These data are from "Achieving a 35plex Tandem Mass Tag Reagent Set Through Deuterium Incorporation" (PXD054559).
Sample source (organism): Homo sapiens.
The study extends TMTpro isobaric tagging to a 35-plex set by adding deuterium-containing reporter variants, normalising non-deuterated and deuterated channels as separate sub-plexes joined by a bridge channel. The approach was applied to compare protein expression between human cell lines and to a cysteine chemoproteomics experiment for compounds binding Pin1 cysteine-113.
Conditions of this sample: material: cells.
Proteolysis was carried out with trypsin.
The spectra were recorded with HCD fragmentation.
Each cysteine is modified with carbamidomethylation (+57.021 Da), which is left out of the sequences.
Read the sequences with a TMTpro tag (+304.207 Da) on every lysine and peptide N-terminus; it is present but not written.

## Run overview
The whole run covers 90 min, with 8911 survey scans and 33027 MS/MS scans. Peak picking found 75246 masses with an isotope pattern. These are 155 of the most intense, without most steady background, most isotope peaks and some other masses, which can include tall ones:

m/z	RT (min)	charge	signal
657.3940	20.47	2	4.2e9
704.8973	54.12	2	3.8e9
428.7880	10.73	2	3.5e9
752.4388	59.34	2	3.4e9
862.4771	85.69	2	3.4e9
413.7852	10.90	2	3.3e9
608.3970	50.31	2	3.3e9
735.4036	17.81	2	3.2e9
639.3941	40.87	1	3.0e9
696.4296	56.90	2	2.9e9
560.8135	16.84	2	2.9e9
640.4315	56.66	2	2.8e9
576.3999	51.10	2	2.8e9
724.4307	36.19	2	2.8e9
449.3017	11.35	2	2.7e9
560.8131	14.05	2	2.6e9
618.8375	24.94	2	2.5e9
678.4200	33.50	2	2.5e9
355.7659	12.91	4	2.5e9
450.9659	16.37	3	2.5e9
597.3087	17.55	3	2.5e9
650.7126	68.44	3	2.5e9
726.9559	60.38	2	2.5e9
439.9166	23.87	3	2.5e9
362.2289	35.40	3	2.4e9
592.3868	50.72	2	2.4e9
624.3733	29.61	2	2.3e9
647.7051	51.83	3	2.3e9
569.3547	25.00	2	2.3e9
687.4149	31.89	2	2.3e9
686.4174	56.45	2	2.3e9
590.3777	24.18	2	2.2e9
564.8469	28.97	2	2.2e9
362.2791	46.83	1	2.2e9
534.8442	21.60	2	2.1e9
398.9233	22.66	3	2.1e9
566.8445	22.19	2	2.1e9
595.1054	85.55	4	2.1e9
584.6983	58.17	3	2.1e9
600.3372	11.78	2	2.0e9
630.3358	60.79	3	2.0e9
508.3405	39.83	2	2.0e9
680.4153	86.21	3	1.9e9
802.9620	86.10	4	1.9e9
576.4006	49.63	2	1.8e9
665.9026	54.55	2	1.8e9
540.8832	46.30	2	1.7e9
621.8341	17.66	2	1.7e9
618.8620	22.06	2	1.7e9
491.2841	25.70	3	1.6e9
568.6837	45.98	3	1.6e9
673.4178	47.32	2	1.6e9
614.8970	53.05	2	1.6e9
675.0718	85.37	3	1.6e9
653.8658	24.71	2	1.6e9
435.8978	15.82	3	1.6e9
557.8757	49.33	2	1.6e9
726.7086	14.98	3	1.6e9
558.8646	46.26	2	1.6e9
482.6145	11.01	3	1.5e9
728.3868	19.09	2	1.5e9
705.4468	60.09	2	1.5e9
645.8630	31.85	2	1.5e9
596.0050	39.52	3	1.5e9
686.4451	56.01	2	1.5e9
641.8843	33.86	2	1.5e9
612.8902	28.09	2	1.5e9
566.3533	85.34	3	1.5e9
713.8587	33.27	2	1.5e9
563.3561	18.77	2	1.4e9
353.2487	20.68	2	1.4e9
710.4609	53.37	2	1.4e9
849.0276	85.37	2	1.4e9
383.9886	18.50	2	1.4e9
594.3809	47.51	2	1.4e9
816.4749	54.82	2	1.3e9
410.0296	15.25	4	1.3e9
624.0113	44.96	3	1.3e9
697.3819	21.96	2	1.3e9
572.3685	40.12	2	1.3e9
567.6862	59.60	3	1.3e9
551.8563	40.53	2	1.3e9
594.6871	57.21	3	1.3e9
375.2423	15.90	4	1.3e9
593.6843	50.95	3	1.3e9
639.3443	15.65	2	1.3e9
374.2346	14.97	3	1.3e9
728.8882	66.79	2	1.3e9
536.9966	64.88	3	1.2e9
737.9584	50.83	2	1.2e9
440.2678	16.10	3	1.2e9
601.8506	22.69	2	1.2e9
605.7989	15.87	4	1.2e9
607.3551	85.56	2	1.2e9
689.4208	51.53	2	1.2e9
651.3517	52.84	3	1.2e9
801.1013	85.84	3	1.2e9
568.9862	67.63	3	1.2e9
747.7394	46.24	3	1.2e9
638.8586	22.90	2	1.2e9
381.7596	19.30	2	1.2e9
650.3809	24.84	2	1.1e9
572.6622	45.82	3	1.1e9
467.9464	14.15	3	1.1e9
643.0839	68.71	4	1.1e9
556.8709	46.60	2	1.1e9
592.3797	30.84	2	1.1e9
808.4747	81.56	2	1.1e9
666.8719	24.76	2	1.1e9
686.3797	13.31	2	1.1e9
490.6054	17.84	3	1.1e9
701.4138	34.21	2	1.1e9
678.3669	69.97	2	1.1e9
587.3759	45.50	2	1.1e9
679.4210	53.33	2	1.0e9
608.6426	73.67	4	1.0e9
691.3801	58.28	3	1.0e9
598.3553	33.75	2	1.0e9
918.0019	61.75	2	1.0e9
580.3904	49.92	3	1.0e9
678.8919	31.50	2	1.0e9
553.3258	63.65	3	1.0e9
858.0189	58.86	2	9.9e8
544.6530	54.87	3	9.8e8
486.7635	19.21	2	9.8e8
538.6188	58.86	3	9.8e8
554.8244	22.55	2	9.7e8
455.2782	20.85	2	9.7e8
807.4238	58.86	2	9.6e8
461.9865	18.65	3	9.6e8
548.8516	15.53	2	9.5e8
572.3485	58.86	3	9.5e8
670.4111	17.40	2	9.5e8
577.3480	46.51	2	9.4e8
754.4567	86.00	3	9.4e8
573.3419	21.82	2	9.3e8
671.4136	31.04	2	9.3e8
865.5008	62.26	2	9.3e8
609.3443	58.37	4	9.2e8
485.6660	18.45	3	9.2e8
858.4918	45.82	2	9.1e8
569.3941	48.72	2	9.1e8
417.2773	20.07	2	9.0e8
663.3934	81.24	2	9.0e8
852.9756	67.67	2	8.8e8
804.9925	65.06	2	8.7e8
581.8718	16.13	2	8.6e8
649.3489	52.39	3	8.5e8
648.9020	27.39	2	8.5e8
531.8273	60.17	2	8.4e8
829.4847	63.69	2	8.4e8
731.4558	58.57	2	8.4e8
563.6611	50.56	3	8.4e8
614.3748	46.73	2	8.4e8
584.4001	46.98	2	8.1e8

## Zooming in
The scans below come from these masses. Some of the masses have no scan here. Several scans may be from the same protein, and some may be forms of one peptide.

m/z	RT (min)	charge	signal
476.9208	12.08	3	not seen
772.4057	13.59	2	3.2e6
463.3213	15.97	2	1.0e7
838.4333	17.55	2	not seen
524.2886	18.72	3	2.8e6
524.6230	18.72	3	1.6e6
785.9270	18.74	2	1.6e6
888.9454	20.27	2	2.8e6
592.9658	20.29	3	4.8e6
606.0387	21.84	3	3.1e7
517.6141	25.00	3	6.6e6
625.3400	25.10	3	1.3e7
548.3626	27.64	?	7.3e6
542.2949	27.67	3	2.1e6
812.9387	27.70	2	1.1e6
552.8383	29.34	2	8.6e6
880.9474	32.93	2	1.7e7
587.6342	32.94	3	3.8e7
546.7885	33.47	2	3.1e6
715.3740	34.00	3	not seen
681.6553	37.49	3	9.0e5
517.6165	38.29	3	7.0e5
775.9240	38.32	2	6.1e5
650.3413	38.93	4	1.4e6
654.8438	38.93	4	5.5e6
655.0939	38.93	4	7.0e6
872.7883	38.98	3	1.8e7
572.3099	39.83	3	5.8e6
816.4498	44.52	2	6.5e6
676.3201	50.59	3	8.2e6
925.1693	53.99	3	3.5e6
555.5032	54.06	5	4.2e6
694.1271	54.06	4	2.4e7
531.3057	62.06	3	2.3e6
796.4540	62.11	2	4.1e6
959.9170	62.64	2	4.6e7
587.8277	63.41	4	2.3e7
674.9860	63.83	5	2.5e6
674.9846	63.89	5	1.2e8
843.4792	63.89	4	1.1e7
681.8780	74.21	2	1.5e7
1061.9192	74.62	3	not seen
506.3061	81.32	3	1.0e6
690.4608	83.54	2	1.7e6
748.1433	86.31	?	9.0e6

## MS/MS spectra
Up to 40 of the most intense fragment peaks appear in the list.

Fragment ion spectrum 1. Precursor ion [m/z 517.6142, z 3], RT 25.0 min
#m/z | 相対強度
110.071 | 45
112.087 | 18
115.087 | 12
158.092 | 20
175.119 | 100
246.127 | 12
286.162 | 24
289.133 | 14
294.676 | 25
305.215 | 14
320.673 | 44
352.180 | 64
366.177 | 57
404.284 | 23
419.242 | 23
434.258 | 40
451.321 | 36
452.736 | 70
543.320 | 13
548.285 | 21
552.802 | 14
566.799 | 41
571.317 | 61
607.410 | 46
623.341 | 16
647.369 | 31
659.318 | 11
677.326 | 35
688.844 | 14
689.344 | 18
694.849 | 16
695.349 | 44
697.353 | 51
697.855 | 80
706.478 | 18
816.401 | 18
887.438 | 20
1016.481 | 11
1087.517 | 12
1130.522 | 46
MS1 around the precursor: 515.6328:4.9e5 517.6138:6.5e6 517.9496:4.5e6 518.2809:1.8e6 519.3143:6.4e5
Best candidate: VNEAREELMR [near certain]
Protein: ADP-ribosylation factor 1 (ARF1, P84077) (or a close relative)
Assignments:
m/z 112.09: immonium R-NH3
m/z 158.09: y1-NH3
m/z 175.12: y1
m/z 289.13: y2-NH3
m/z 305.22: cleaved tag
m/z 404.28: b1
m/z 419.24: y3
m/z 452.74: y7^2
m/z 548.29: y4
m/z 566.80: b7^2
m/z 623.34: b8^2
m/z 647.37: b3
m/z 659.32: y5-H2O
m/z 677.33: y5
m/z 816.40: y6-NH3
m/z 887.44: y7-NH3
m/z 1016.48: y8-NH3
m/z 1130.52: y9-NH3

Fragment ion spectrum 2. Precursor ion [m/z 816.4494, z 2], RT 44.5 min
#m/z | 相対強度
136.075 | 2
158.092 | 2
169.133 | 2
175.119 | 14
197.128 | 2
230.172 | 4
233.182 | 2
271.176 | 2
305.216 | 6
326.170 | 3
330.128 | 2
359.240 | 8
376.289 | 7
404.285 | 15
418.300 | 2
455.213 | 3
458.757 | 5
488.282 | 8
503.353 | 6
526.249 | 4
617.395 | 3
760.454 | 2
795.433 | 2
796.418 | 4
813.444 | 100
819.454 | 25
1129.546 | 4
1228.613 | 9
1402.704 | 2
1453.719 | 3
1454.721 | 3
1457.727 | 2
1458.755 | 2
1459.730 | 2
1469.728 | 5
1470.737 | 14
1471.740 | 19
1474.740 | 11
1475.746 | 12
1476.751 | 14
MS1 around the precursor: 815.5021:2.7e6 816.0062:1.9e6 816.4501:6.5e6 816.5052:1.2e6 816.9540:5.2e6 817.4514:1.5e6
Best candidate: VVNSDPVEEAIR [near certain]
Protein: Peroxisomal bifunctional enzyme (EHHADH, Q08426)
Assignments:
m/z 158.09: y1-NH3
m/z 169.13: int(PV-CO)
m/z 175.12: y1
m/z 197.13: int(PV)
m/z 271.18: y2-NH3
m/z 305.22: cleaved tag
m/z 326.17: int(PVE)
m/z 330.13: int(EEA)
m/z 359.24: y3
m/z 376.29: a1
m/z 404.29: b1
m/z 455.21: int(PVEE)
m/z 488.28: y4
m/z 503.35: b2
m/z 526.25: int(PVEEA)
m/z 617.40: b3
m/z 795.43: y7-H2O
m/z 796.42: y7-NH3
m/z 813.44: y7
m/z 819.45: b5
m/z 1129.55: y10
m/z 1228.61: y11

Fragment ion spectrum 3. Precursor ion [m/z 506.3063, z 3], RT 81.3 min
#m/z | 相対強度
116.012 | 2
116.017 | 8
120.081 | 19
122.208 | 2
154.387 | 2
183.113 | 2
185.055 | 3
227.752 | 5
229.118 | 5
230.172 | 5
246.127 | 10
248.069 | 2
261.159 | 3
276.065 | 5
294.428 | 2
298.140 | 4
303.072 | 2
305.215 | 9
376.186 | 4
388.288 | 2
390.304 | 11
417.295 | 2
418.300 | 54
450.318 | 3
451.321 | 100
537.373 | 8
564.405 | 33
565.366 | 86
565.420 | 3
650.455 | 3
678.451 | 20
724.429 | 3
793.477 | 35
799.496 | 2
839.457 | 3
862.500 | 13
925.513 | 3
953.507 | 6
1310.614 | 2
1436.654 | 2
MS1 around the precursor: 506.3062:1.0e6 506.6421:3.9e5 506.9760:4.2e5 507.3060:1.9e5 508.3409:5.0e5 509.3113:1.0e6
Best candidate: LFLDCLK [near certain]
Protein: Protein zer-1 homolog (ZER1, Q7Z7L7)
Assignments:
m/z 120.08: immonium F
m/z 229.12: int(LD)
m/z 248.07: int(DC-CO)
m/z 261.16: int(FL)
m/z 276.07: int(DC)
m/z 305.22: cleaved tag
m/z 376.19: int(FLD)
m/z 390.30: a1
m/z 418.30: b1
m/z 451.32: y1
m/z 537.37: a2
m/z 564.41: y2
m/z 565.37: b2
m/z 650.46: a3
m/z 678.45: b3
m/z 724.43: y3
m/z 793.48: b4
m/z 839.46: y4
m/z 925.51: a5
m/z 953.51: b5

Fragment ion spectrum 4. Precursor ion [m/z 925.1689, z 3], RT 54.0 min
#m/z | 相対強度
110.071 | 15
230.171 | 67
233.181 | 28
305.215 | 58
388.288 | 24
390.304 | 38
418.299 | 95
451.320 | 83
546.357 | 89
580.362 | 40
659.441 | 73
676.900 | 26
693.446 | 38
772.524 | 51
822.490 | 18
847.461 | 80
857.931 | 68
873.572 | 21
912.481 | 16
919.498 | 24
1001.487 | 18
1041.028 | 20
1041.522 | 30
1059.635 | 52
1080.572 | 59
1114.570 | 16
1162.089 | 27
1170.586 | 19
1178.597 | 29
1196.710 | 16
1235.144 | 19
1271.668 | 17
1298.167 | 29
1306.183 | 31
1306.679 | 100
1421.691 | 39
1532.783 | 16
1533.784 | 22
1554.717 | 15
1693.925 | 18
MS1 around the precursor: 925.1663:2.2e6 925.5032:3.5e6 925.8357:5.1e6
Best candidate: LQLLTGEHRPEDEEELEK [near certain]
Protein: Metaxin-1 (MTX1, Q13505)
Assignments:
m/z 110.07: immonium H
m/z 305.22: cleaved tag
m/z 390.30: a1
m/z 418.30: b1
m/z 451.32: y1
m/z 546.36: b2
m/z 580.36: y2
m/z 659.44: b3
m/z 676.90: b9^2
m/z 693.45: y3
m/z 772.52: b4
m/z 822.49: y4
m/z 847.46: b12^2
m/z 857.93: y11^2
m/z 873.57: b5
m/z 919.50: prec-NH3^3
m/z 1001.49: y14^2
m/z 1041.03: b15^2
m/z 1041.52: b15^2+i
m/z 1059.64: b7
m/z 1080.57: y6
m/z 1114.57: y16^2
m/z 1162.09: b17^2
m/z 1178.60: y17^2
m/z 1421.69: y9
m/z 1693.93: b12

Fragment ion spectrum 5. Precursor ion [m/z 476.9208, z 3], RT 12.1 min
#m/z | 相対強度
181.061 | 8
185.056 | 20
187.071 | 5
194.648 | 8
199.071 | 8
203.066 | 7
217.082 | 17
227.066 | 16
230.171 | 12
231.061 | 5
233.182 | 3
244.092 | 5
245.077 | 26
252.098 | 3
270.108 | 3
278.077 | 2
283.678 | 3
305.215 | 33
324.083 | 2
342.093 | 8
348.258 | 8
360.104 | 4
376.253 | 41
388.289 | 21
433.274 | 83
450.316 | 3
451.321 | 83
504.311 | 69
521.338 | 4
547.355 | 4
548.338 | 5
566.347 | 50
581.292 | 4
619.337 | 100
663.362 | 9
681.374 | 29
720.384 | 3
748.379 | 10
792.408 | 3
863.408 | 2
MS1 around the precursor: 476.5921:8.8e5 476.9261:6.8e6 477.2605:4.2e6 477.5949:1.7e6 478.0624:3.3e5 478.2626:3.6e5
Best candidate: AGADEDDK [near certain]
Protein: Bromodomain-containing protein 2 (BRD2, P25440)
Assignments:
m/z 187.07: int(AD)
m/z 203.07: int(DD-CO)
m/z 217.08: int(DE-CO)
m/z 227.07: int(DE-H2O)
m/z 231.06: int(DD)
m/z 244.09: int(GAD)
m/z 245.08: int(DE)
m/z 283.68: y2^2
m/z 305.22: cleaved tag
m/z 342.09: int(DED-H2O)
m/z 348.26: a1
m/z 360.10: int(DED)
m/z 376.25: b1
m/z 433.27: b2
m/z 451.32: y1
m/z 504.31: b3
m/z 548.34: y2-H2O
m/z 566.35: y2
m/z 619.34: b4
m/z 663.36: y3-H2O
m/z 681.37: y3
m/z 720.38: a5
m/z 748.38: b5
m/z 792.41: y4-H2O
m/z 863.41: b6

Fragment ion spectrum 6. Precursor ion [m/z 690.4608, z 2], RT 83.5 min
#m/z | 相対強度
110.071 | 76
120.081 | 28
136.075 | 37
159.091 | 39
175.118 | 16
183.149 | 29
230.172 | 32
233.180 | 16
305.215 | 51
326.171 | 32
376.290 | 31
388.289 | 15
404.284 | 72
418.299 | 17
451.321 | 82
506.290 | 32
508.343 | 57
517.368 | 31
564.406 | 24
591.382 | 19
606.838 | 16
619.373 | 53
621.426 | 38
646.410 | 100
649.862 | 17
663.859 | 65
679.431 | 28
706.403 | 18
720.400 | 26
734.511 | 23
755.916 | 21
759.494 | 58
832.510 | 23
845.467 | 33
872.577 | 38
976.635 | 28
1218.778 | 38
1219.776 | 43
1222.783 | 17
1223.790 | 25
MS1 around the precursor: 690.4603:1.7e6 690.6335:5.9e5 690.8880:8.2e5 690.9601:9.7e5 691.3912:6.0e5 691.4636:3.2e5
Best candidate: VLEILGK [near certain]
Protein: Nicotinamide phosphoribosyltransferase (NAMPT, P43490)
Assignments:
m/z 305.22: cleaved tag
m/z 376.29: a1
m/z 404.28: b1
m/z 451.32: y1
m/z 508.34: y2
m/z 517.37: b2
m/z 621.43: y3
m/z 646.41: b3
m/z 734.51: y4
m/z 759.49: b4
m/z 872.58: b5
m/z 976.64: y6

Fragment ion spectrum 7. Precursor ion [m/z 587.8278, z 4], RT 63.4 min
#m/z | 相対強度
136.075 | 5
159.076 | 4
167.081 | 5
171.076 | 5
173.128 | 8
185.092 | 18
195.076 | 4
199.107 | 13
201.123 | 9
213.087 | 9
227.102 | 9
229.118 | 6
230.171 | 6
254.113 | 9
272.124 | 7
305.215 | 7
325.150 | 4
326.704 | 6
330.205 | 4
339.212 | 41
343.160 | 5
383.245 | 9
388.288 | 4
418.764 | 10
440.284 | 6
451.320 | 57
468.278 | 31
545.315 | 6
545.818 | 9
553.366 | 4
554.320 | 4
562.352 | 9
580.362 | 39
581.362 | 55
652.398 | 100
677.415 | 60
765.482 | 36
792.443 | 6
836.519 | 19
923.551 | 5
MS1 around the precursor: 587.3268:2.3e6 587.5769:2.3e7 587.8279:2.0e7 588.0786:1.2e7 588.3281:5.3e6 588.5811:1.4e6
Best candidate: YIAIASTTVETTDPEK via the M+1 peak [near certain]
Protein: Rab GDP dissociation inhibitor alpha (GDI1, P31150)
Assignments:
m/z 136.08: immonium Y
m/z 159.08: int(AS)
m/z 173.13: int(TV-CO)
m/z 185.09: int(DP-CO)
m/z 199.11: int(PE-CO)
m/z 201.12: int(TV)
m/z 213.09: int(DP)
m/z 227.10: int(PE)
m/z 229.12: int(VE)
m/z 305.22: cleaved tag
m/z 330.21: y3-H2O^2
m/z 339.21: y3^2
m/z 440.28: a1
m/z 451.32: y1
m/z 468.28: b1
m/z 553.37: a2
m/z 562.35: y2-H2O
m/z 580.36: y2
m/z 581.36: b2
m/z 652.40: b3
m/z 677.42: y3
m/z 765.48: b4
m/z 792.44: y4
m/z 836.52: b5
m/z 923.55: b6

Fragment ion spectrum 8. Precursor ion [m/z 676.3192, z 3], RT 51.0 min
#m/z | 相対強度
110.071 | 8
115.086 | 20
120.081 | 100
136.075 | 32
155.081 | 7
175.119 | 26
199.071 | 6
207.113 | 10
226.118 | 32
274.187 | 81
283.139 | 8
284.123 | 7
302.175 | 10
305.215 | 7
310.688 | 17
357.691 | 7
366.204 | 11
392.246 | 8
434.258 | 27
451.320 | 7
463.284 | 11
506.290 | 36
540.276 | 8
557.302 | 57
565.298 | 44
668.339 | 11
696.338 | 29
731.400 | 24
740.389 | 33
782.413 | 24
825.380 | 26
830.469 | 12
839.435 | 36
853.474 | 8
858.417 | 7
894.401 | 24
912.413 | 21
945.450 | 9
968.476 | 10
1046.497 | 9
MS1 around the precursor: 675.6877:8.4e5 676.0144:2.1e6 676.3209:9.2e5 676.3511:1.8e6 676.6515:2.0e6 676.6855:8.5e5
Best candidate: EMMESFEGPQPADVR [very likely]
Protein: RNA-binding protein 5 (RBM5, P52756)
Assignments:
m/z 120.08: immonium F
m/z 155.08: int(GP)
m/z 175.12: y1
m/z 226.12: int(PQ)
m/z 274.19: y2
m/z 283.14: int(GPQ)
m/z 284.12: int(EGP)
m/z 305.22: cleaved tag
m/z 434.26: b1
m/z 540.28: y5-NH3
m/z 557.30: y5
m/z 565.30: b2
m/z 668.34: a3
m/z 696.34: b3
m/z 782.41: y7
m/z 825.38: b4
m/z 839.44: y8
m/z 894.40: b5-H2O
m/z 912.41: b5
m/z 968.48: y9

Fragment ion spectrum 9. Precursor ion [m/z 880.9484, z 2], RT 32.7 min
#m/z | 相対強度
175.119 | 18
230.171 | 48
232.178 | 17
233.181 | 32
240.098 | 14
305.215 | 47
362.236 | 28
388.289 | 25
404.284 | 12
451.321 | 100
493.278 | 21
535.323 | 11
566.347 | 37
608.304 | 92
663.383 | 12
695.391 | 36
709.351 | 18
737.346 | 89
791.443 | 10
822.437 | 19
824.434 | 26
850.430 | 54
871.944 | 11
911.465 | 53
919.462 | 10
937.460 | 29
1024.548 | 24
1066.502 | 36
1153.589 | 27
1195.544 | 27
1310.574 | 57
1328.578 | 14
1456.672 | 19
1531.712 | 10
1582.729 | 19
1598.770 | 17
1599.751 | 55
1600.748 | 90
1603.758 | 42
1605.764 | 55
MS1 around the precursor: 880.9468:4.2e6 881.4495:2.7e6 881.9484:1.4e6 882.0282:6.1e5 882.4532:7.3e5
Best candidate: GMDELSEEDK [near certain]
Protein: ATP synthase F(1) complex subunit beta, mitochondrial (ATP5F1B, P06576)
Assignments:
m/z 305.22: cleaved tag
m/z 362.24: b1
m/z 451.32: y1
m/z 493.28: b2
m/z 566.35: y2
m/z 608.30: b3
m/z 695.39: y3
m/z 709.35: a4
m/z 737.35: b4
m/z 822.44: a5
m/z 824.43: y4
m/z 850.43: b5
m/z 871.94: prec-H2O^2
m/z 911.47: y5
m/z 937.46: b6
m/z 1024.55: y6
m/z 1066.50: b7
m/z 1153.59: y7
m/z 1195.54: b8
m/z 1310.57: b9

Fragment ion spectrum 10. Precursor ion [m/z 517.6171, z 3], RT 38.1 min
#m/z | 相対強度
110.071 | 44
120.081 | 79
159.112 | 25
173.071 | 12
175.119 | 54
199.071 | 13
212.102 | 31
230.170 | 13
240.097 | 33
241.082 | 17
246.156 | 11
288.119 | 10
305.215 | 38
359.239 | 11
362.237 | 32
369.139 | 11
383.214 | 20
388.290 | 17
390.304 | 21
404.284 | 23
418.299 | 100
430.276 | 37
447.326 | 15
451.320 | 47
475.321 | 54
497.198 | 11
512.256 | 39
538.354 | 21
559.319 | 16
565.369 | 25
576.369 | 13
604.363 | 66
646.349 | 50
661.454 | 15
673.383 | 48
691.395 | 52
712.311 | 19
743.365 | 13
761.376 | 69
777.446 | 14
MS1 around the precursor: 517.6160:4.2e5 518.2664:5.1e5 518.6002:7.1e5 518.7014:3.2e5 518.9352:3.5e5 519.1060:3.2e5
Best candidate: GLESVDSEALAR [near certain]
Protein: Formin-like protein 3 (FMNL3, Q8IVF7)
Assignments:
m/z 175.12: y1
m/z 246.16: y2
m/z 288.12: int(SEA)
m/z 305.22: cleaved tag
m/z 359.24: y3
m/z 362.24: b1
m/z 430.28: y4
m/z 447.33: a2
m/z 475.32: b2
m/z 559.32: y5
m/z 576.37: a3
m/z 604.36: b3
m/z 646.35: y6
m/z 673.38: b4-H2O
m/z 691.40: b4
m/z 743.37: y7-H2O
m/z 761.38: y7

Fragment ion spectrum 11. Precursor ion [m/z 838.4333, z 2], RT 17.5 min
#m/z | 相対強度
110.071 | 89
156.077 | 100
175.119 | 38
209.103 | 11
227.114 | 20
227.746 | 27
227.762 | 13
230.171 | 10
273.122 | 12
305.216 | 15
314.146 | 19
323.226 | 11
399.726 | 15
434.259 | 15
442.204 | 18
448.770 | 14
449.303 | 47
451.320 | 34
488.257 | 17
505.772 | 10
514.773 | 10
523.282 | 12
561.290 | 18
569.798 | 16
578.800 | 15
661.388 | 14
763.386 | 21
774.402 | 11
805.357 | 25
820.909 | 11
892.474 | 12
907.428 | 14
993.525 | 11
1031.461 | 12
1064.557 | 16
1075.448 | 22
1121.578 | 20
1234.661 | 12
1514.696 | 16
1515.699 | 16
Best candidate: GVSSQETAGIGASAH [near certain]
Protein: Nicotinamide phosphoribosyltransferase (NAMPT, P43490)
Assignments:
m/z 110.07: immonium H
m/z 156.08: y1
m/z 209.10: y2-H2O
m/z 227.11: y2
m/z 305.22: cleaved tag
m/z 314.15: y3
m/z 442.20: y5
m/z 892.47: b6
m/z 993.53: b7
m/z 1064.56: b8
m/z 1121.58: b9
m/z 1234.66: b10

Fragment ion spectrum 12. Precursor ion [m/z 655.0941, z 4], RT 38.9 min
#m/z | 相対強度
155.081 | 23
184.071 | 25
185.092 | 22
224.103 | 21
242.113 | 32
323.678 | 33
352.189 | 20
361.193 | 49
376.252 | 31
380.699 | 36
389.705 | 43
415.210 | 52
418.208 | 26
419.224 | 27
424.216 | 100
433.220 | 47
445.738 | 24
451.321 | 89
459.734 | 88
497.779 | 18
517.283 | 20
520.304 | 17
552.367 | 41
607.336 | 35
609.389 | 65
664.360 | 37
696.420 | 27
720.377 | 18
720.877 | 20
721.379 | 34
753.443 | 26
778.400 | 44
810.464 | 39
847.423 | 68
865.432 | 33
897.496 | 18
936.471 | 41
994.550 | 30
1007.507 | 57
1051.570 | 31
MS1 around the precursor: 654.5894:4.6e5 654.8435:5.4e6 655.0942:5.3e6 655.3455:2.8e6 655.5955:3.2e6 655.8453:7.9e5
Best candidate: ASGSGGGSAALGPSGFGPSGGSGTK via the M+1 peak [near certain]
Protein: Bromodomain-containing protein 2 (BRD2, P25440)
Assignments:
m/z 155.08: int(GP)
m/z 185.09: int(PS)
m/z 224.10: int(GPS-H2O)
m/z 242.11: int(GPS)
m/z 376.25: b1
m/z 451.32: y1
m/z 497.78: y8^2
m/z 517.28: y9-H2O^2
m/z 520.30: b3
m/z 552.37: y2
m/z 607.34: b4
m/z 609.39: y3
m/z 664.36: b5
m/z 696.42: y4
m/z 720.38: y13^2
m/z 720.88: y13^2+i
m/z 721.38: b6
m/z 753.44: y5
m/z 778.40: b7
m/z 810.46: y6
m/z 847.42: b8-H2O
m/z 865.43: b8
m/z 897.50: y7
m/z 936.47: b9
m/z 994.55: y8
m/z 1007.51: b10
m/z 1051.57: y9

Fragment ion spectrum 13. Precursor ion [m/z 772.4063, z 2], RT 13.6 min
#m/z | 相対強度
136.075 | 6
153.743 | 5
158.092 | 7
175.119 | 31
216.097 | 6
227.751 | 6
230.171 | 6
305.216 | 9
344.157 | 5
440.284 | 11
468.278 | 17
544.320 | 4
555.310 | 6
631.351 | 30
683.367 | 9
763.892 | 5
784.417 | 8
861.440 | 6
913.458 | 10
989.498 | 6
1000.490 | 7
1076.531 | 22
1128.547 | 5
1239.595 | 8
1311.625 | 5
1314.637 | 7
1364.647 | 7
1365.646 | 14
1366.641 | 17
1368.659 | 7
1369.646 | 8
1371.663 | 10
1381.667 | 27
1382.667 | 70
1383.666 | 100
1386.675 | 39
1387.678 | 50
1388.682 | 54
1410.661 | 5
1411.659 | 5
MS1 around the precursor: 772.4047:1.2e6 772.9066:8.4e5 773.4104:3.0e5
Best candidate: YSQTESQQIR [near certain]
Protein: Polyamine-transporting ATPase 13A3 (ATP13A3, Q9H7F0)
Assignments:
m/z 136.08: immonium Y
m/z 158.09: y1-NH3
m/z 175.12: y1
m/z 305.22: cleaved tag
m/z 344.16: int(SQQ)
m/z 440.28: a1
m/z 468.28: b1
m/z 544.32: y4
m/z 555.31: b2
m/z 631.35: y5
m/z 683.37: b3
m/z 763.89: prec-NH3^2
m/z 784.42: b4
m/z 861.44: y7
m/z 913.46: b5
m/z 989.50: y8
m/z 1000.49: b6
m/z 1076.53: y9
m/z 1128.55: b7

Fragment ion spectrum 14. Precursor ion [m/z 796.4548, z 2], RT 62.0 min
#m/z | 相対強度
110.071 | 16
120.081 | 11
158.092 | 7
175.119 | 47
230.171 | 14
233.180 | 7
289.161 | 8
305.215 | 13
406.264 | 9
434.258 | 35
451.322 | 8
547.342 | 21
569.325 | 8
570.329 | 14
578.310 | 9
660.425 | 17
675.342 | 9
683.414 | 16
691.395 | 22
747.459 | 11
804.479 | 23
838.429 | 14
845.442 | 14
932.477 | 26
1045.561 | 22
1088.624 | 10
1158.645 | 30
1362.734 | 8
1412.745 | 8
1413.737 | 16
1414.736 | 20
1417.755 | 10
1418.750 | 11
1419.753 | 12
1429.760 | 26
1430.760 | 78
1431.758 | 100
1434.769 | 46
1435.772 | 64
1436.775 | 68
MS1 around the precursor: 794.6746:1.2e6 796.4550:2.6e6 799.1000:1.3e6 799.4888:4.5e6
Best candidate: ELLSGIGNISER [near certain]
Protein: Fanconi anemia core complex-associated protein 100 (FAAP100, Q0VG06)
Assignments:
m/z 158.09: y1-NH3
m/z 175.12: y1
m/z 305.22: cleaved tag
m/z 406.26: a1
m/z 434.26: b1
m/z 547.34: b2
m/z 660.43: b3
m/z 675.34: y6
m/z 747.46: b4
m/z 804.48: b5
m/z 845.44: y8
m/z 932.48: y9
m/z 1045.56: y10
m/z 1088.62: b8
m/z 1158.65: y11

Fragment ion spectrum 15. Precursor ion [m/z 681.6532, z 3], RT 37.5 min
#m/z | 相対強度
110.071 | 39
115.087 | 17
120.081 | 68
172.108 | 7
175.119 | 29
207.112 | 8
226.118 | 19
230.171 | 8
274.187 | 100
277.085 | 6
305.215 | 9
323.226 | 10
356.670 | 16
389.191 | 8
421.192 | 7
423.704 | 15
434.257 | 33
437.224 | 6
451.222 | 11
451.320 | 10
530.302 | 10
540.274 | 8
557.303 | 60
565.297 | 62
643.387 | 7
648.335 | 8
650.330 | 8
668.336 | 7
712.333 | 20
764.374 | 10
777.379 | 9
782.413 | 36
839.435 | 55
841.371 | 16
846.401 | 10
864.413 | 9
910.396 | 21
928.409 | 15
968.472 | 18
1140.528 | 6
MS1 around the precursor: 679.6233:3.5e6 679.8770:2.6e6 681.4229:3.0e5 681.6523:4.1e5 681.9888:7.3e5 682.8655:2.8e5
Relative to scan 8, the neutral mass is about 16.00 Da heavier. Shared peaks include scan 8's b1, b2, y1, y2, y5, y7, y8 and y9. Moved by the same mass: scan 8's b3 to 712.33, b4 to 841.37, b5 to 928.41.
Best candidate: EMM[+15.9949]ESFEGPQPADVR [near certain]
Protein: RNA-binding protein 5 (RBM5, P52756)
Assignments:
m/z 120.08: immonium F
m/z 175.12: y1
m/z 226.12: int(PQ)
m/z 274.19: y2
m/z 277.09: int(M[+15.9949]E)
m/z 305.22: cleaved tag
m/z 434.26: b1
m/z 540.27: y5-NH3
m/z 557.30: y5
m/z 565.30: b2
m/z 648.34: b3-CH4SO
m/z 668.34: y6-NH3
m/z 712.33: b3
m/z 777.38: b4-CH4SO
m/z 782.41: y7
m/z 839.44: y8
m/z 841.37: b4
m/z 864.41: b5-CH4SO
m/z 910.40: b5-H2O
m/z 928.41: b5
m/z 968.47: y9

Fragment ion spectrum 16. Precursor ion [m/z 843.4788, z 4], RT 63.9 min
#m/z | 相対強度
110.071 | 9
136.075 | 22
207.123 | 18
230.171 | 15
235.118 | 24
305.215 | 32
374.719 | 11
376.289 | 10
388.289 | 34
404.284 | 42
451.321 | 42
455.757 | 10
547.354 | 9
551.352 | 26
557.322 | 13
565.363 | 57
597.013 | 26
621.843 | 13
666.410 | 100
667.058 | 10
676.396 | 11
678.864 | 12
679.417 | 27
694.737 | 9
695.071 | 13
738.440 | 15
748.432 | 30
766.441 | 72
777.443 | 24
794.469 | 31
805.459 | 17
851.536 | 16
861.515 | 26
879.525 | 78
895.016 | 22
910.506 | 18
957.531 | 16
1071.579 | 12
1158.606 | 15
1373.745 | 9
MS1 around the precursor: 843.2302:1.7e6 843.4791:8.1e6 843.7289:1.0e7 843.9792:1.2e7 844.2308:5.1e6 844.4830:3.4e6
Best candidate: VFQSLPHENKPLTLSNYQTNK [near certain]
Protein: Cystatin-B (CSTB, P04080)
Assignments:
m/z 110.07: immonium H
m/z 136.08: immonium Y
m/z 207.12: int(PH-CO)
m/z 235.12: int(PH)
m/z 305.22: cleaved tag
m/z 376.29: a1
m/z 404.28: b1
m/z 451.32: y1
m/z 547.35: y2-H2O
m/z 551.35: b2
m/z 557.32: b7^2
m/z 565.36: y2
m/z 597.01: b10^3
m/z 621.84: b8^2
m/z 666.41: y3
m/z 667.06: b12^3
m/z 676.40: int(ENK)
m/z 678.86: b9^2
m/z 738.44: b14^3
m/z 748.43: b4-H2O
m/z 766.44: b4
m/z 777.44: y4-NH3
m/z 794.47: y4
m/z 805.46: b16^3
m/z 851.54: a5
m/z 861.52: b5-H2O
m/z 879.53: b5
m/z 895.02: b10^2
m/z 910.51: int(PHENK)
m/z 957.53: y5
m/z 1071.58: y6
m/z 1158.61: y7

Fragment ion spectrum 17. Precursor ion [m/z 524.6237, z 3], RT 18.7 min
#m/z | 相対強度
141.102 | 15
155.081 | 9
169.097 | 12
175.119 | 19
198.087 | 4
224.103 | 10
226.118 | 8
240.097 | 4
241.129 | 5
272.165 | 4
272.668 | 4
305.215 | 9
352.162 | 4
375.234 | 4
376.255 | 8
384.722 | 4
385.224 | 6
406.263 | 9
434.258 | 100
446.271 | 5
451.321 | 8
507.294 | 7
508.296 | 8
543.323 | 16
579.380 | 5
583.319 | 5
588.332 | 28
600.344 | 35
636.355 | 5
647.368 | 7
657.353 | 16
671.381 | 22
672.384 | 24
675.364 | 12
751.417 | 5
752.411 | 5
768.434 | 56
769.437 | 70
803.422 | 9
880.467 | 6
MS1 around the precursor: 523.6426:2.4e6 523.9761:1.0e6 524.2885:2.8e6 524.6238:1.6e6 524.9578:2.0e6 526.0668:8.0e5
Best candidate: EPGSQPAGPASLR via the M+1 peak [near certain]
Protein: Fanconi anemia core complex-associated protein 100 (FAAP100, Q0VG06)
Assignments:
m/z 141.10: int(PA-CO)
m/z 155.08: int(PG)
m/z 169.10: int(PA)
m/z 175.12: y1
m/z 226.12: int(QP)
m/z 272.17: y5^2
m/z 272.67: y5^2+i
m/z 305.22: cleaved tag
m/z 375.23: y3
m/z 384.72: y8^2
m/z 385.22: y8^2+i
m/z 406.26: a1
m/z 434.26: b1
m/z 446.27: y4
m/z 543.32: y5
m/z 583.32: y6-NH3
m/z 588.33: b3
m/z 600.34: y6
m/z 647.37: a4
m/z 657.35: b4-H2O
m/z 671.38: y7
m/z 672.38: y7+i
m/z 675.36: b4
m/z 768.43: y8
m/z 769.44: y8+i
m/z 803.42: b5

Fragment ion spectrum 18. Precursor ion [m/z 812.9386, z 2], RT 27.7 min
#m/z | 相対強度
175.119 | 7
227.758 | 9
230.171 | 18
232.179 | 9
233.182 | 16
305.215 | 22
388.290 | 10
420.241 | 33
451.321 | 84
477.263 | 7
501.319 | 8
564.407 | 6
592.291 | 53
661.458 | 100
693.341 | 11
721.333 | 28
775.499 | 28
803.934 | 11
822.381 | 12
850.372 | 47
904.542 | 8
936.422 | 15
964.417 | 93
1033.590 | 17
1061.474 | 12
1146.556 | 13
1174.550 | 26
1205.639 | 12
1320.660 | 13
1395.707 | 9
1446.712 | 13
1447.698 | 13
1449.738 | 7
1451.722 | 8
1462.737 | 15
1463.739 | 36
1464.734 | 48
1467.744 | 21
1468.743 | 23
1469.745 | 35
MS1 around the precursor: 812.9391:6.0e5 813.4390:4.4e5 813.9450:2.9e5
Best candidate: N[+0.9840]GDEENPLK [near certain]
Protein: RNA-binding protein 5 (RBM5, P52756)
Assignments:
m/z 305.22: cleaved tag
m/z 420.24: b1
m/z 451.32: y1
m/z 477.26: b2
m/z 564.41: y2
m/z 592.29: b3
m/z 661.46: y3
m/z 693.34: a4
m/z 721.33: b4
m/z 775.50: y4
m/z 803.93: prec-H2O^2
m/z 822.38: a5
m/z 850.37: b5
m/z 904.54: y5
m/z 936.42: a6
m/z 964.42: b6
m/z 1033.59: y6
m/z 1061.47: b7
m/z 1146.56: a8
m/z 1174.55: b8
m/z 1205.64: y8

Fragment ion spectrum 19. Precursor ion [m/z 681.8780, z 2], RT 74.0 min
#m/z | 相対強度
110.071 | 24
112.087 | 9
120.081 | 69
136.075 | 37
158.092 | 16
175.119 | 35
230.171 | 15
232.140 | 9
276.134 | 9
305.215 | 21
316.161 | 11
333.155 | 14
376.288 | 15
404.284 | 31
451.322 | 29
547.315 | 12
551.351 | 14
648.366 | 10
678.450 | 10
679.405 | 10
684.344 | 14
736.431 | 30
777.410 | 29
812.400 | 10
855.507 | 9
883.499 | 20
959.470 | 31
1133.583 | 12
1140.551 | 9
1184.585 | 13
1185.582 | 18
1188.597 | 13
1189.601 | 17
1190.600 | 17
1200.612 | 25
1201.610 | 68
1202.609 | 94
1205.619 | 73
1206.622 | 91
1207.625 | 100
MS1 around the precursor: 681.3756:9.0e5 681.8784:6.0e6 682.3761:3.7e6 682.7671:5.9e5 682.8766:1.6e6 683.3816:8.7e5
Best candidate: VFQGFFTGR [near certain]
Protein: Kinesin-like protein KIF20A (KIF20A, O95235)
Assignments:
m/z 112.09: immonium R-NH3
m/z 120.08: immonium F
m/z 158.09: y1-NH3
m/z 175.12: y1
m/z 232.14: y2
m/z 305.22: cleaved tag
m/z 316.16: y3-NH3
m/z 333.16: int(FQG)
m/z 376.29: a1
m/z 404.28: b1
m/z 551.35: b2
m/z 679.41: b3
m/z 684.34: y6
m/z 736.43: b4
m/z 812.40: y7
m/z 855.51: a5
m/z 883.50: b5
m/z 959.47: y8

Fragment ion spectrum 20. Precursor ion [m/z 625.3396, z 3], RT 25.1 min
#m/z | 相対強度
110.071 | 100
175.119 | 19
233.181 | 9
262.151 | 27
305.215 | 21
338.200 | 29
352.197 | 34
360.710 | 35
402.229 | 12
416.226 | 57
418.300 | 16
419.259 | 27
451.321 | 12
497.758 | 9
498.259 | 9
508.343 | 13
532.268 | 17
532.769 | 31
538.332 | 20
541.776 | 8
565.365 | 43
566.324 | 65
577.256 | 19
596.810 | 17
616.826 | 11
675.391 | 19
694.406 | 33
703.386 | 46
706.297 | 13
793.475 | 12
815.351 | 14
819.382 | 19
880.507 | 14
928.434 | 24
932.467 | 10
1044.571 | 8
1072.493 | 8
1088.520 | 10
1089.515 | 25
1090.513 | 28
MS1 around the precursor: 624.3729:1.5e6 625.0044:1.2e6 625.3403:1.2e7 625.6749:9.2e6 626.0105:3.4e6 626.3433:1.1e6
Best candidate: NFHQYSVEGGK [near certain]
Protein: Protein S100-A14 (S100A14, Q9HCY8)
Assignments:
m/z 110.07: immonium H
m/z 305.22: cleaved tag
m/z 352.20: b3^2
m/z 416.23: b4^2
m/z 419.26: b1
m/z 451.32: y1
m/z 497.76: b5^2
m/z 498.26: b5^2+i
m/z 508.34: y2
m/z 532.27: b6-H2O^2
m/z 538.33: a2
m/z 565.37: y3
m/z 566.32: b2
m/z 675.39: a3
m/z 694.41: y4
m/z 703.39: b3
m/z 793.48: y5
m/z 880.51: y6

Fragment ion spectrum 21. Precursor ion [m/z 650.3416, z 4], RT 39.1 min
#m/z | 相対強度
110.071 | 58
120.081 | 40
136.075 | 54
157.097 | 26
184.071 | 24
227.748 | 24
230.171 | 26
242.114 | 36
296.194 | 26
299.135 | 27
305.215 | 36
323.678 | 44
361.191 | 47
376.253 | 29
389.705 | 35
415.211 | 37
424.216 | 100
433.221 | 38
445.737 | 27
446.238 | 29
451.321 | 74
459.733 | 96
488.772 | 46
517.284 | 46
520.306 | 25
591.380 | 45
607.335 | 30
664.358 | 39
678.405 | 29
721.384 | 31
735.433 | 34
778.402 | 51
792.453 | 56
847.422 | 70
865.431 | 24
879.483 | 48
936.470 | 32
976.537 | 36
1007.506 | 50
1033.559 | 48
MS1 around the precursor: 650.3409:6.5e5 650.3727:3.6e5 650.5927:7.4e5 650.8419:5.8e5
Best candidate: ASGSGGGSAALGPSGFGPSGGSGT[-18.0106]K [very likely]
Protein: Bromodomain-containing protein 2 (BRD2, P25440)
Assignments:
m/z 120.08: immonium F
m/z 242.11: int(GPS)
m/z 296.19: y3^2
m/z 299.14: int(GPSG)
m/z 305.22: cleaved tag
m/z 376.25: b1
m/z 451.32: y1
m/z 488.77: y8^2
m/z 517.28: y9^2
m/z 520.31: b3
m/z 591.38: y3
m/z 607.34: b4
m/z 664.36: b5
m/z 678.41: y4
m/z 721.38: b6
m/z 735.43: y5
m/z 778.40: b7
m/z 792.45: y6
m/z 847.42: b8-H2O
m/z 865.43: b8
m/z 879.48: y7
m/z 936.47: b9
m/z 976.54: y8
m/z 1007.51: b10
m/z 1033.56: y9

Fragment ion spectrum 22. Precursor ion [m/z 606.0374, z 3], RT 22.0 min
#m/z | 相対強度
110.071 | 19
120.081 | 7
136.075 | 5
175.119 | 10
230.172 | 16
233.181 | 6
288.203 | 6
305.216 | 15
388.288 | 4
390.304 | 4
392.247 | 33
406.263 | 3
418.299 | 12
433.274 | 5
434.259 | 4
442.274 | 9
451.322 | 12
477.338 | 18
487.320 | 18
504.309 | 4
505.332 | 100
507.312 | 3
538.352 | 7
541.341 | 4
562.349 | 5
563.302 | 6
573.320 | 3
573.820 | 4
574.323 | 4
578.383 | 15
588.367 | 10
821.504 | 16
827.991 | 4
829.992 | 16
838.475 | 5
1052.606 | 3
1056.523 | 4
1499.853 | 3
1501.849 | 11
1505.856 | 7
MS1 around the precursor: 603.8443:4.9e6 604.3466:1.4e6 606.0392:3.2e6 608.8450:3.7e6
Best candidate: EEKPSVSK [very likely]
Protein: Band 4.1-like protein 2 (EPB41L2, O43491)
Assignments:
m/z 305.22: cleaved tag
m/z 406.26: a1
m/z 434.26: b1
m/z 451.32: y1
m/z 538.35: y2
m/z 563.30: b2
m/z 821.50: y5

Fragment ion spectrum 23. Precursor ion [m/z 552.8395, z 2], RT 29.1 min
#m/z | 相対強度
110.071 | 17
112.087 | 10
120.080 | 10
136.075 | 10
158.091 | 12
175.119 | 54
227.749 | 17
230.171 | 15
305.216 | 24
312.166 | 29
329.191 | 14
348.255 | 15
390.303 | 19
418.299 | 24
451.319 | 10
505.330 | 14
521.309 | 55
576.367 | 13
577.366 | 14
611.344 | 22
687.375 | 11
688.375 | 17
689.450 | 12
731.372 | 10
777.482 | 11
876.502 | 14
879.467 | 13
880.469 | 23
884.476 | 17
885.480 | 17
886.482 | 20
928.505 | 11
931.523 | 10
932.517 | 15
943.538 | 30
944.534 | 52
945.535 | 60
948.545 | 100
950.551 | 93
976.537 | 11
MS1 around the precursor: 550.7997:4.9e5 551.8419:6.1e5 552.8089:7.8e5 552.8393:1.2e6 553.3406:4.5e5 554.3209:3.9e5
Best candidate: ITGLSPGR [near certain]
Protein: Protein spinster homolog 1 (SPNS1, Q9H2V7)
Assignments:
m/z 112.09: immonium R-NH3
m/z 158.09: y1-NH3
m/z 175.12: y1
m/z 305.22: cleaved tag
m/z 312.17: y3-NH3
m/z 329.19: y3
m/z 390.30: a1
m/z 418.30: b1
m/z 576.37: b3
m/z 687.38: y7
m/z 689.45: b4

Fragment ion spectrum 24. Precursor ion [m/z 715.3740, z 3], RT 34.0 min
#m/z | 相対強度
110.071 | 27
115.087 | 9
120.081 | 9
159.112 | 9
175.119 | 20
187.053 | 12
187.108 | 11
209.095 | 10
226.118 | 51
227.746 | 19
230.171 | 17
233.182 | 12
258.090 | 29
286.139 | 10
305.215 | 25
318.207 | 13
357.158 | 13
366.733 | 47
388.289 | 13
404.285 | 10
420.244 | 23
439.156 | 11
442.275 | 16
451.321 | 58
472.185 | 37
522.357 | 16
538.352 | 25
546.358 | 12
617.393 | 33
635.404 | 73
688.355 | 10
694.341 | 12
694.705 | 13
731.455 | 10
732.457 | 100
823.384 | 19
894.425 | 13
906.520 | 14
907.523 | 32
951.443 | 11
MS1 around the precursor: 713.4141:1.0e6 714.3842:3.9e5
Best candidate: MEEEAGQTSIEPSK [near certain]
Protein: Protein zer-1 homolog (ZER1, Q7Z7L7)
Assignments:
m/z 305.22: cleaved tag
m/z 318.21: y3^2
m/z 451.32: y1
m/z 538.35: y2
m/z 617.39: y3-H2O
m/z 635.40: y3
m/z 694.34: b3
m/z 823.38: b4
m/z 894.43: b5
m/z 951.44: b6

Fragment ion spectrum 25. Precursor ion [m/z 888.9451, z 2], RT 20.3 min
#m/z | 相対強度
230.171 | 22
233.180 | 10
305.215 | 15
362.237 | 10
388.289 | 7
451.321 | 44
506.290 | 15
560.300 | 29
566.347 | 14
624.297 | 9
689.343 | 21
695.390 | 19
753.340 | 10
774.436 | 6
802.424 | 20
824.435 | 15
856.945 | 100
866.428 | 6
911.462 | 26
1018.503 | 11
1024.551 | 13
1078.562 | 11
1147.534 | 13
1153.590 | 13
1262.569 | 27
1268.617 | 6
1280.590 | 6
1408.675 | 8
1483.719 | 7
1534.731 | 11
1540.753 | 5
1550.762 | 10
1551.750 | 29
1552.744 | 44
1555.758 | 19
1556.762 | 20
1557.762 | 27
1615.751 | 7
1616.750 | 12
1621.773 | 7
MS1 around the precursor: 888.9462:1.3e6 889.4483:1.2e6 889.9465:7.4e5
Against scan 9, the neutral mass is about 15.99 Da heavier. The peaks in common include scan 9's b1, y1, y2, y3, y4, y5, y6 and y7. Moved by the same mass: scan 9's b3 to 624.30, b4 to 753.34, b5 to 866.43.
Best candidate: GM[+15.9949]DELSEEDK [near certain]
Protein: ATP synthase F(1) complex subunit beta, mitochondrial (ATP5F1B, P06576)
Assignments:
m/z 305.22: cleaved tag
m/z 362.24: b1
m/z 451.32: y1
m/z 560.30: b3-CH4SO
m/z 566.35: y2
m/z 624.30: b3
m/z 689.34: b4-CH4SO
m/z 695.39: y3
m/z 753.34: b4
m/z 802.42: b5-CH4SO
m/z 824.44: y4
m/z 856.95: prec-CH4SO^2
m/z 866.43: b5
m/z 911.46: y5
m/z 1018.50: b7-CH4SO
m/z 1024.55: y6
m/z 1153.59: y7
m/z 1262.57: b9-CH4SO
m/z 1268.62: y8

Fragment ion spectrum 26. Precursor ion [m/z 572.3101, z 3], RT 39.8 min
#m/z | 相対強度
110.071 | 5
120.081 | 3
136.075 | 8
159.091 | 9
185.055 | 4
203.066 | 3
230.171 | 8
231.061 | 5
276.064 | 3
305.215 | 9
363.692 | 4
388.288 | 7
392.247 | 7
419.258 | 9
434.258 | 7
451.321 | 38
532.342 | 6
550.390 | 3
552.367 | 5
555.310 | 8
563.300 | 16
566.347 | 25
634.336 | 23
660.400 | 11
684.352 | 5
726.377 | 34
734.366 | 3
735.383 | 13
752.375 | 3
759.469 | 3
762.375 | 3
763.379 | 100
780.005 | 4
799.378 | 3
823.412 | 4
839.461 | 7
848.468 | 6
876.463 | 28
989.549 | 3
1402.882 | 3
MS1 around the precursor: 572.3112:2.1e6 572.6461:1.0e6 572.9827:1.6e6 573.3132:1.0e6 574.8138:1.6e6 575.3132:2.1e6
Best candidate: EEAEIICDK [near certain]
Protein: N-acylneuraminate-9-phosphatase (NANP, Q8TBE9)
Assignments:
m/z 276.06: int(CD)
m/z 305.22: cleaved tag
m/z 363.69: y3^2
m/z 434.26: b1
m/z 451.32: y1
m/z 563.30: b2
m/z 566.35: y2
m/z 634.34: b3
m/z 726.38: y3
m/z 735.38: a4
m/z 763.38: b4
m/z 839.46: y4
m/z 848.47: a5
m/z 876.46: b5
m/z 989.55: b6

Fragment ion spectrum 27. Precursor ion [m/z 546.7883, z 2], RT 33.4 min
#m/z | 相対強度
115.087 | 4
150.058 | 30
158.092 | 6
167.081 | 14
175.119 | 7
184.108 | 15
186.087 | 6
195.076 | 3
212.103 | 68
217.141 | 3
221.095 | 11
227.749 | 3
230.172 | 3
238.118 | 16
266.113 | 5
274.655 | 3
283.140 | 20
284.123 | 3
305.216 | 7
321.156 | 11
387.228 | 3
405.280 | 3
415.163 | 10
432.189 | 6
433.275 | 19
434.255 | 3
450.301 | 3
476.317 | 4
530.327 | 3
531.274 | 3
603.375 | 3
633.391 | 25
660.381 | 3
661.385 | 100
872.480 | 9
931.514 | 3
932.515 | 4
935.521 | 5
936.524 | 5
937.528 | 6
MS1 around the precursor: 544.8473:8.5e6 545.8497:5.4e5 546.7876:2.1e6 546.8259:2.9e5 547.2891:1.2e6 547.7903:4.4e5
Best candidate: QDLPNAM [very likely]
Protein: ADP-ribosylation factor 1 (ARF1, P84077) (or a close relative)
Assignments:
m/z 150.06: y1
m/z 158.09: int(NA-CO)
m/z 184.11: int(PN-CO)
m/z 186.09: int(NA)
m/z 212.10: int(PN)
m/z 221.10: y2
m/z 283.14: int(PNA)
m/z 305.22: cleaved tag
m/z 405.28: a1
m/z 415.16: y4-NH3
m/z 432.19: y4
m/z 433.28: b1
m/z 531.27: b2-NH3
m/z 633.39: a3
m/z 661.39: b3
m/z 872.48: b5

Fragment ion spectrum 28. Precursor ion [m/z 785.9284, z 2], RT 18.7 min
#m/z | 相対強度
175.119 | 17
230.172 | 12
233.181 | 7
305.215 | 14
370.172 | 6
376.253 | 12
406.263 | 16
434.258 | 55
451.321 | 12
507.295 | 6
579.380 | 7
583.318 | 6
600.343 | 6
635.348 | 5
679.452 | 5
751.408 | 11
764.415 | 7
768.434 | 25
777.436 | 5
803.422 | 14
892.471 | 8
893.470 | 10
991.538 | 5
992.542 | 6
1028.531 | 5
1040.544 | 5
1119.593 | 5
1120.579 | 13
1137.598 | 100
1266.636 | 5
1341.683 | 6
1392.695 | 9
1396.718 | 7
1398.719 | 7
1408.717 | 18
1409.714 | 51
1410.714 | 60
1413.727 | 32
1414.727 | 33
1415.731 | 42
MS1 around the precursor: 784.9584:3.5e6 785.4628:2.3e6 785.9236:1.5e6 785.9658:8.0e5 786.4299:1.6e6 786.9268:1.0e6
Best candidate: EPGSQPAGPASLR [near certain]
Protein: Fanconi anemia core complex-associated protein 100 (FAAP100, Q0VG06)
Assignments:
m/z 175.12: y1
m/z 305.22: cleaved tag
m/z 370.17: int(PGSQ)
m/z 406.26: a1
m/z 434.26: b1
m/z 583.32: y6-NH3
m/z 600.34: y6
m/z 751.41: y8-NH3
m/z 768.43: y8
m/z 803.42: b5
m/z 1028.53: b8
m/z 1040.54: y11
m/z 1119.59: y12-H2O
m/z 1120.58: y12-NH3
m/z 1137.60: y12
m/z 1266.64: b11-NH3

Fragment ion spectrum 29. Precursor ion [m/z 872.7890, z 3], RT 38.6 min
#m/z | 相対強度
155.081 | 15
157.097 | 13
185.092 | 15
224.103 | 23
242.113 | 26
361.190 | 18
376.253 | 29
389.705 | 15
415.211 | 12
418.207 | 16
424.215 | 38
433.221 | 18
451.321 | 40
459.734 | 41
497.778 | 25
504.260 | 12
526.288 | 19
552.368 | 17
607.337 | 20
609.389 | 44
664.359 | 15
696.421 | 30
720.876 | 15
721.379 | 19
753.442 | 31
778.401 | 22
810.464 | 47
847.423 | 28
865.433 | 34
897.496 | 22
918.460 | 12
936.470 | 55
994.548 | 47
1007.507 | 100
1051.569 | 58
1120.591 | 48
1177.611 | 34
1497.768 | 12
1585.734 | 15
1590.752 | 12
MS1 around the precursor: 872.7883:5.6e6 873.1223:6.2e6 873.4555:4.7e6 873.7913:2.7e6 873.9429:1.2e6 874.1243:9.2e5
Relative to scan 21, the neutral mass is about 18.01 Da heavier. Shared peaks include scan 21's b4, b5, b6, b7, b8, b9, b10 and y1. Moved by the same mass: scan 21's y3 to 609.39, y4 to 696.42, y5 to 753.44, y6 to 810.46, y7 to 897.50.
Best candidate: ASGSGGGSAALGPSGFGPSGGSGTK [near certain]
Protein: Bromodomain-containing protein 2 (BRD2, P25440)
Assignments:
m/z 155.08: int(GP)
m/z 157.10: int(PS-CO)
m/z 185.09: int(PS)
m/z 224.10: int(GPS-H2O)
m/z 242.11: int(GPS)
m/z 376.25: b1
m/z 451.32: y1
m/z 497.78: y8^2
m/z 526.29: y9^2
m/z 552.37: y2
m/z 607.34: b4
m/z 609.39: y3
m/z 664.36: b5
m/z 696.42: y4
m/z 721.38: b6
m/z 753.44: y5
m/z 778.40: b7
m/z 810.46: y6
m/z 847.42: b8-H2O
m/z 865.43: b8
m/z 897.50: y7
m/z 918.46: b9-H2O
m/z 936.47: b9
m/z 994.55: y8
m/z 1007.51: b10
m/z 1051.57: y9
m/z 1120.59: b11
m/z 1177.61: b12

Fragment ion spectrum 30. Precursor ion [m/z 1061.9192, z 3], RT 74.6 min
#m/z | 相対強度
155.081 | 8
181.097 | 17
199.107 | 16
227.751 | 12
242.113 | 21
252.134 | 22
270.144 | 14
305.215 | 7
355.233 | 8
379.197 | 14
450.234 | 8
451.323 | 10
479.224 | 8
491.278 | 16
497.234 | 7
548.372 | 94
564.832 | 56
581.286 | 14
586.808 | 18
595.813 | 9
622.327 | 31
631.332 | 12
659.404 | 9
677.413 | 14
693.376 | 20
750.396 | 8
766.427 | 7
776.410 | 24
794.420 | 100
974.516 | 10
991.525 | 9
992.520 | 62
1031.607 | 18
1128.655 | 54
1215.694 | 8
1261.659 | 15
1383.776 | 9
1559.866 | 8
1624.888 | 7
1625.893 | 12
Best candidate: ADTTTPTPTAILAPGSPASPPGSLEPK via the M+1 peak [near certain]
Protein: Bromodomain-containing protein 2 (BRD2, P25440)
Assignments:
m/z 155.08: int(PG)
m/z 181.10: int(TP-H2O)
m/z 199.11: int(TP)
m/z 242.11: int(PGS)
m/z 252.13: int(PPG)
m/z 270.14: int(PTA)
m/z 305.22: cleaved tag
m/z 450.23: int(PASPP)
m/z 451.32: y1
m/z 491.28: b2
m/z 497.23: int(PGSPAS)
m/z 548.37: y2
m/z 564.83: y8^2
m/z 659.40: y3-H2O
m/z 677.41: y3
m/z 693.38: b4
m/z 766.43: a5
m/z 776.41: b5-H2O
m/z 794.42: b5
m/z 974.52: b7-H2O
m/z 992.52: b7
m/z 1031.61: y7
m/z 1128.66: y8
m/z 1215.69: y9
m/z 1261.66: b10
m/z 1383.78: y11
m/z 1624.89: y14
m/z 1625.89: y14+i

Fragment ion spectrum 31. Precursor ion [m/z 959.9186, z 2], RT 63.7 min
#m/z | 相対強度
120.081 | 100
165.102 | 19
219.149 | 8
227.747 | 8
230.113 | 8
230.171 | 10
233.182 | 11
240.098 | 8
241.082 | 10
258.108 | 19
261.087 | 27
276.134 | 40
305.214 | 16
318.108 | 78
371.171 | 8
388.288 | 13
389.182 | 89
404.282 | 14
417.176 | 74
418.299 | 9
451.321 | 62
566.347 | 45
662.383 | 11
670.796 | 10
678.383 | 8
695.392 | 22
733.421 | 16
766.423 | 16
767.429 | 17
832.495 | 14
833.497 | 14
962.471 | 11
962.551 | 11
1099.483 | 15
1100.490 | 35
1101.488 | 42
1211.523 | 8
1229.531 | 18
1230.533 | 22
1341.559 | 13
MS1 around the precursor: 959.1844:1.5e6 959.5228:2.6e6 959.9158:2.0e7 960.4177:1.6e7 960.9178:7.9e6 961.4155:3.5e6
Best candidate: no reliable match

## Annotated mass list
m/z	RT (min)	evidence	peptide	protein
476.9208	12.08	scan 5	AGADEDDK	BRD2
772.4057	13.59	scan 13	YSQTESQQIR	ATP13A3
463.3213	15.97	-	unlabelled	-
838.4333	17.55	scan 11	GVSSQETAGIGASAH	NAMPT
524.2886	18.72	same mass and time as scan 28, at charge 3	EPGSQPAGPASLR	FAAP100
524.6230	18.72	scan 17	EPGSQPAGPASLR via the M+1 peak	FAAP100
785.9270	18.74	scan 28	EPGSQPAGPASLR	FAAP100
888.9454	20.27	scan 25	GM[+15.9949]DELSEEDK	ATP5F1B
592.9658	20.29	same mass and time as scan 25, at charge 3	GM[+15.9949]DELSEEDK	ATP5F1B
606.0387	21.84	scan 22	EEKPSVSK	EPB41L2
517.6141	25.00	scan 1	VNEAREELMR	ARF1 (or a close relative)
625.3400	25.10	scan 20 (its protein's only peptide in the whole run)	NFHQYSVEGGK	S100A14 (rests on one peptide)
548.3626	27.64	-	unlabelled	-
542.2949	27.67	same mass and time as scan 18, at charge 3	N[+0.9840]GDEENPLK	RBM5
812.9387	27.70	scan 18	N[+0.9840]GDEENPLK	RBM5
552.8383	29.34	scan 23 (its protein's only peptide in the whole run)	ITGLSPGR	SPNS1 (rests on one peptide)
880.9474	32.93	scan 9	GMDELSEEDK	ATP5F1B
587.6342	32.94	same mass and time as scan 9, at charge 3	GMDELSEEDK	ATP5F1B
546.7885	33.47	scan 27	QDLPNAM	ARF1 (or a close relative)
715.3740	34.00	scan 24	MEEEAGQTSIEPSK	ZER1
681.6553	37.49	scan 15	EMM[+15.9949]ESFEGPQPADVR	RBM5
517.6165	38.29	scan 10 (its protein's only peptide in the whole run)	GLESVDSEALAR	FMNL3 (rests on one peptide)
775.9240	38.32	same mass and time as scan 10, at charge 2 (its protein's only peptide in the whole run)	GLESVDSEALAR	FMNL3 (rests on one peptide)
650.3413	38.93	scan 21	ASGSGGGSAALGPSGFGPSGGSGT[-18.0106]K	BRD2
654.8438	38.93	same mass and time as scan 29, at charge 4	ASGSGGGSAALGPSGFGPSGGSGTK	BRD2
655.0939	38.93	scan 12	ASGSGGGSAALGPSGFGPSGGSGTK via the M+1 peak	BRD2
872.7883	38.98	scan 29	ASGSGGGSAALGPSGFGPSGGSGTK	BRD2
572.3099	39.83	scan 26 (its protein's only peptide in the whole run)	EEAEIICDK	NANP (rests on one peptide)
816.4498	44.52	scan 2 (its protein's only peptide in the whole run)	VVNSDPVEEAIR	EHHADH (rests on one peptide)
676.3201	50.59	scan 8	EMMESFEGPQPADVR	RBM5
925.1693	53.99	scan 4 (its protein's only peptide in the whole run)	LQLLTGEHRPEDEEELEK	MTX1 (rests on one peptide)
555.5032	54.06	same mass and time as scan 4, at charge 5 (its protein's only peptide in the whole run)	LQLLTGEHRPEDEEELEK	MTX1 (rests on one peptide)
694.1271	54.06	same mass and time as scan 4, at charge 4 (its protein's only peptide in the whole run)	LQLLTGEHRPEDEEELEK	MTX1 (rests on one peptide)
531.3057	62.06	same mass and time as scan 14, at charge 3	ELLSGIGNISER	FAAP100
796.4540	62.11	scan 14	ELLSGIGNISER	FAAP100
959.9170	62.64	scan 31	unlabelled	-
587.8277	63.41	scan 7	YIAIASTTVETTDPEK via the M+1 peak	GDI1
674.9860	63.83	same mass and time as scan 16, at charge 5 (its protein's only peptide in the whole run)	VFQSLPHENKPLTLSNYQTNK	CSTB (rests on one peptide)
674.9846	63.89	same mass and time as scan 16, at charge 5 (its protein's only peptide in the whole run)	VFQSLPHENKPLTLSNYQTNK	CSTB (rests on one peptide)
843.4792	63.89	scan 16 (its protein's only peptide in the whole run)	VFQSLPHENKPLTLSNYQTNK	CSTB (rests on one peptide)
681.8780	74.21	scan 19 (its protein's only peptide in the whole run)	VFQGFFTGR	KIF20A (rests on one peptide)
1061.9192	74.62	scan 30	ADTTTPTPTAILAPGSPASPPGSLEPK via the M+1 peak	BRD2
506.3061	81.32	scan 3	LFLDCLK	ZER1
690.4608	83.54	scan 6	VLEILGK	NAMPT
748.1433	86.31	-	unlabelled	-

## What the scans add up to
- Scans 1 and 27: 2 peptides of ADP-ribosylation factor 1 (ARF1, P84077). These scans cover residues 100-109 and 128-134 of its 181 residues. Each could also come from a close relative.
- Scans 3 and 24: 2 peptides of Protein zer-1 homolog (ZER1, Q7Z7L7). These scans cover residues 300-313 and 573-579 of its 766 residues.
- Scans 5, 12, 21, 29 and 30: 3 peptides of Bromodomain-containing protein 2 (BRD2, P25440). These scans cover residues 283-309, 567-574 and 590-614 of its 801 residues.
- Scans 6 and 11: 2 peptides of Nicotinamide phosphoribosyltransferase (NAMPT, P43490). These scans cover residues 197-211 and 324-330 of its 491 residues.
- Scans 8, 15 and 18: 2 peptides of RNA-binding protein 5 (RBM5, P52756). These scans cover residues 116-130 and 605-613 of its 815 residues.
- Scans 14, 17 and 28: 2 peptides of Fanconi anemia core complex-associated protein 100 (FAAP100, Q0VG06). These scans cover residues 457-468 and 685-697 of its 881 residues.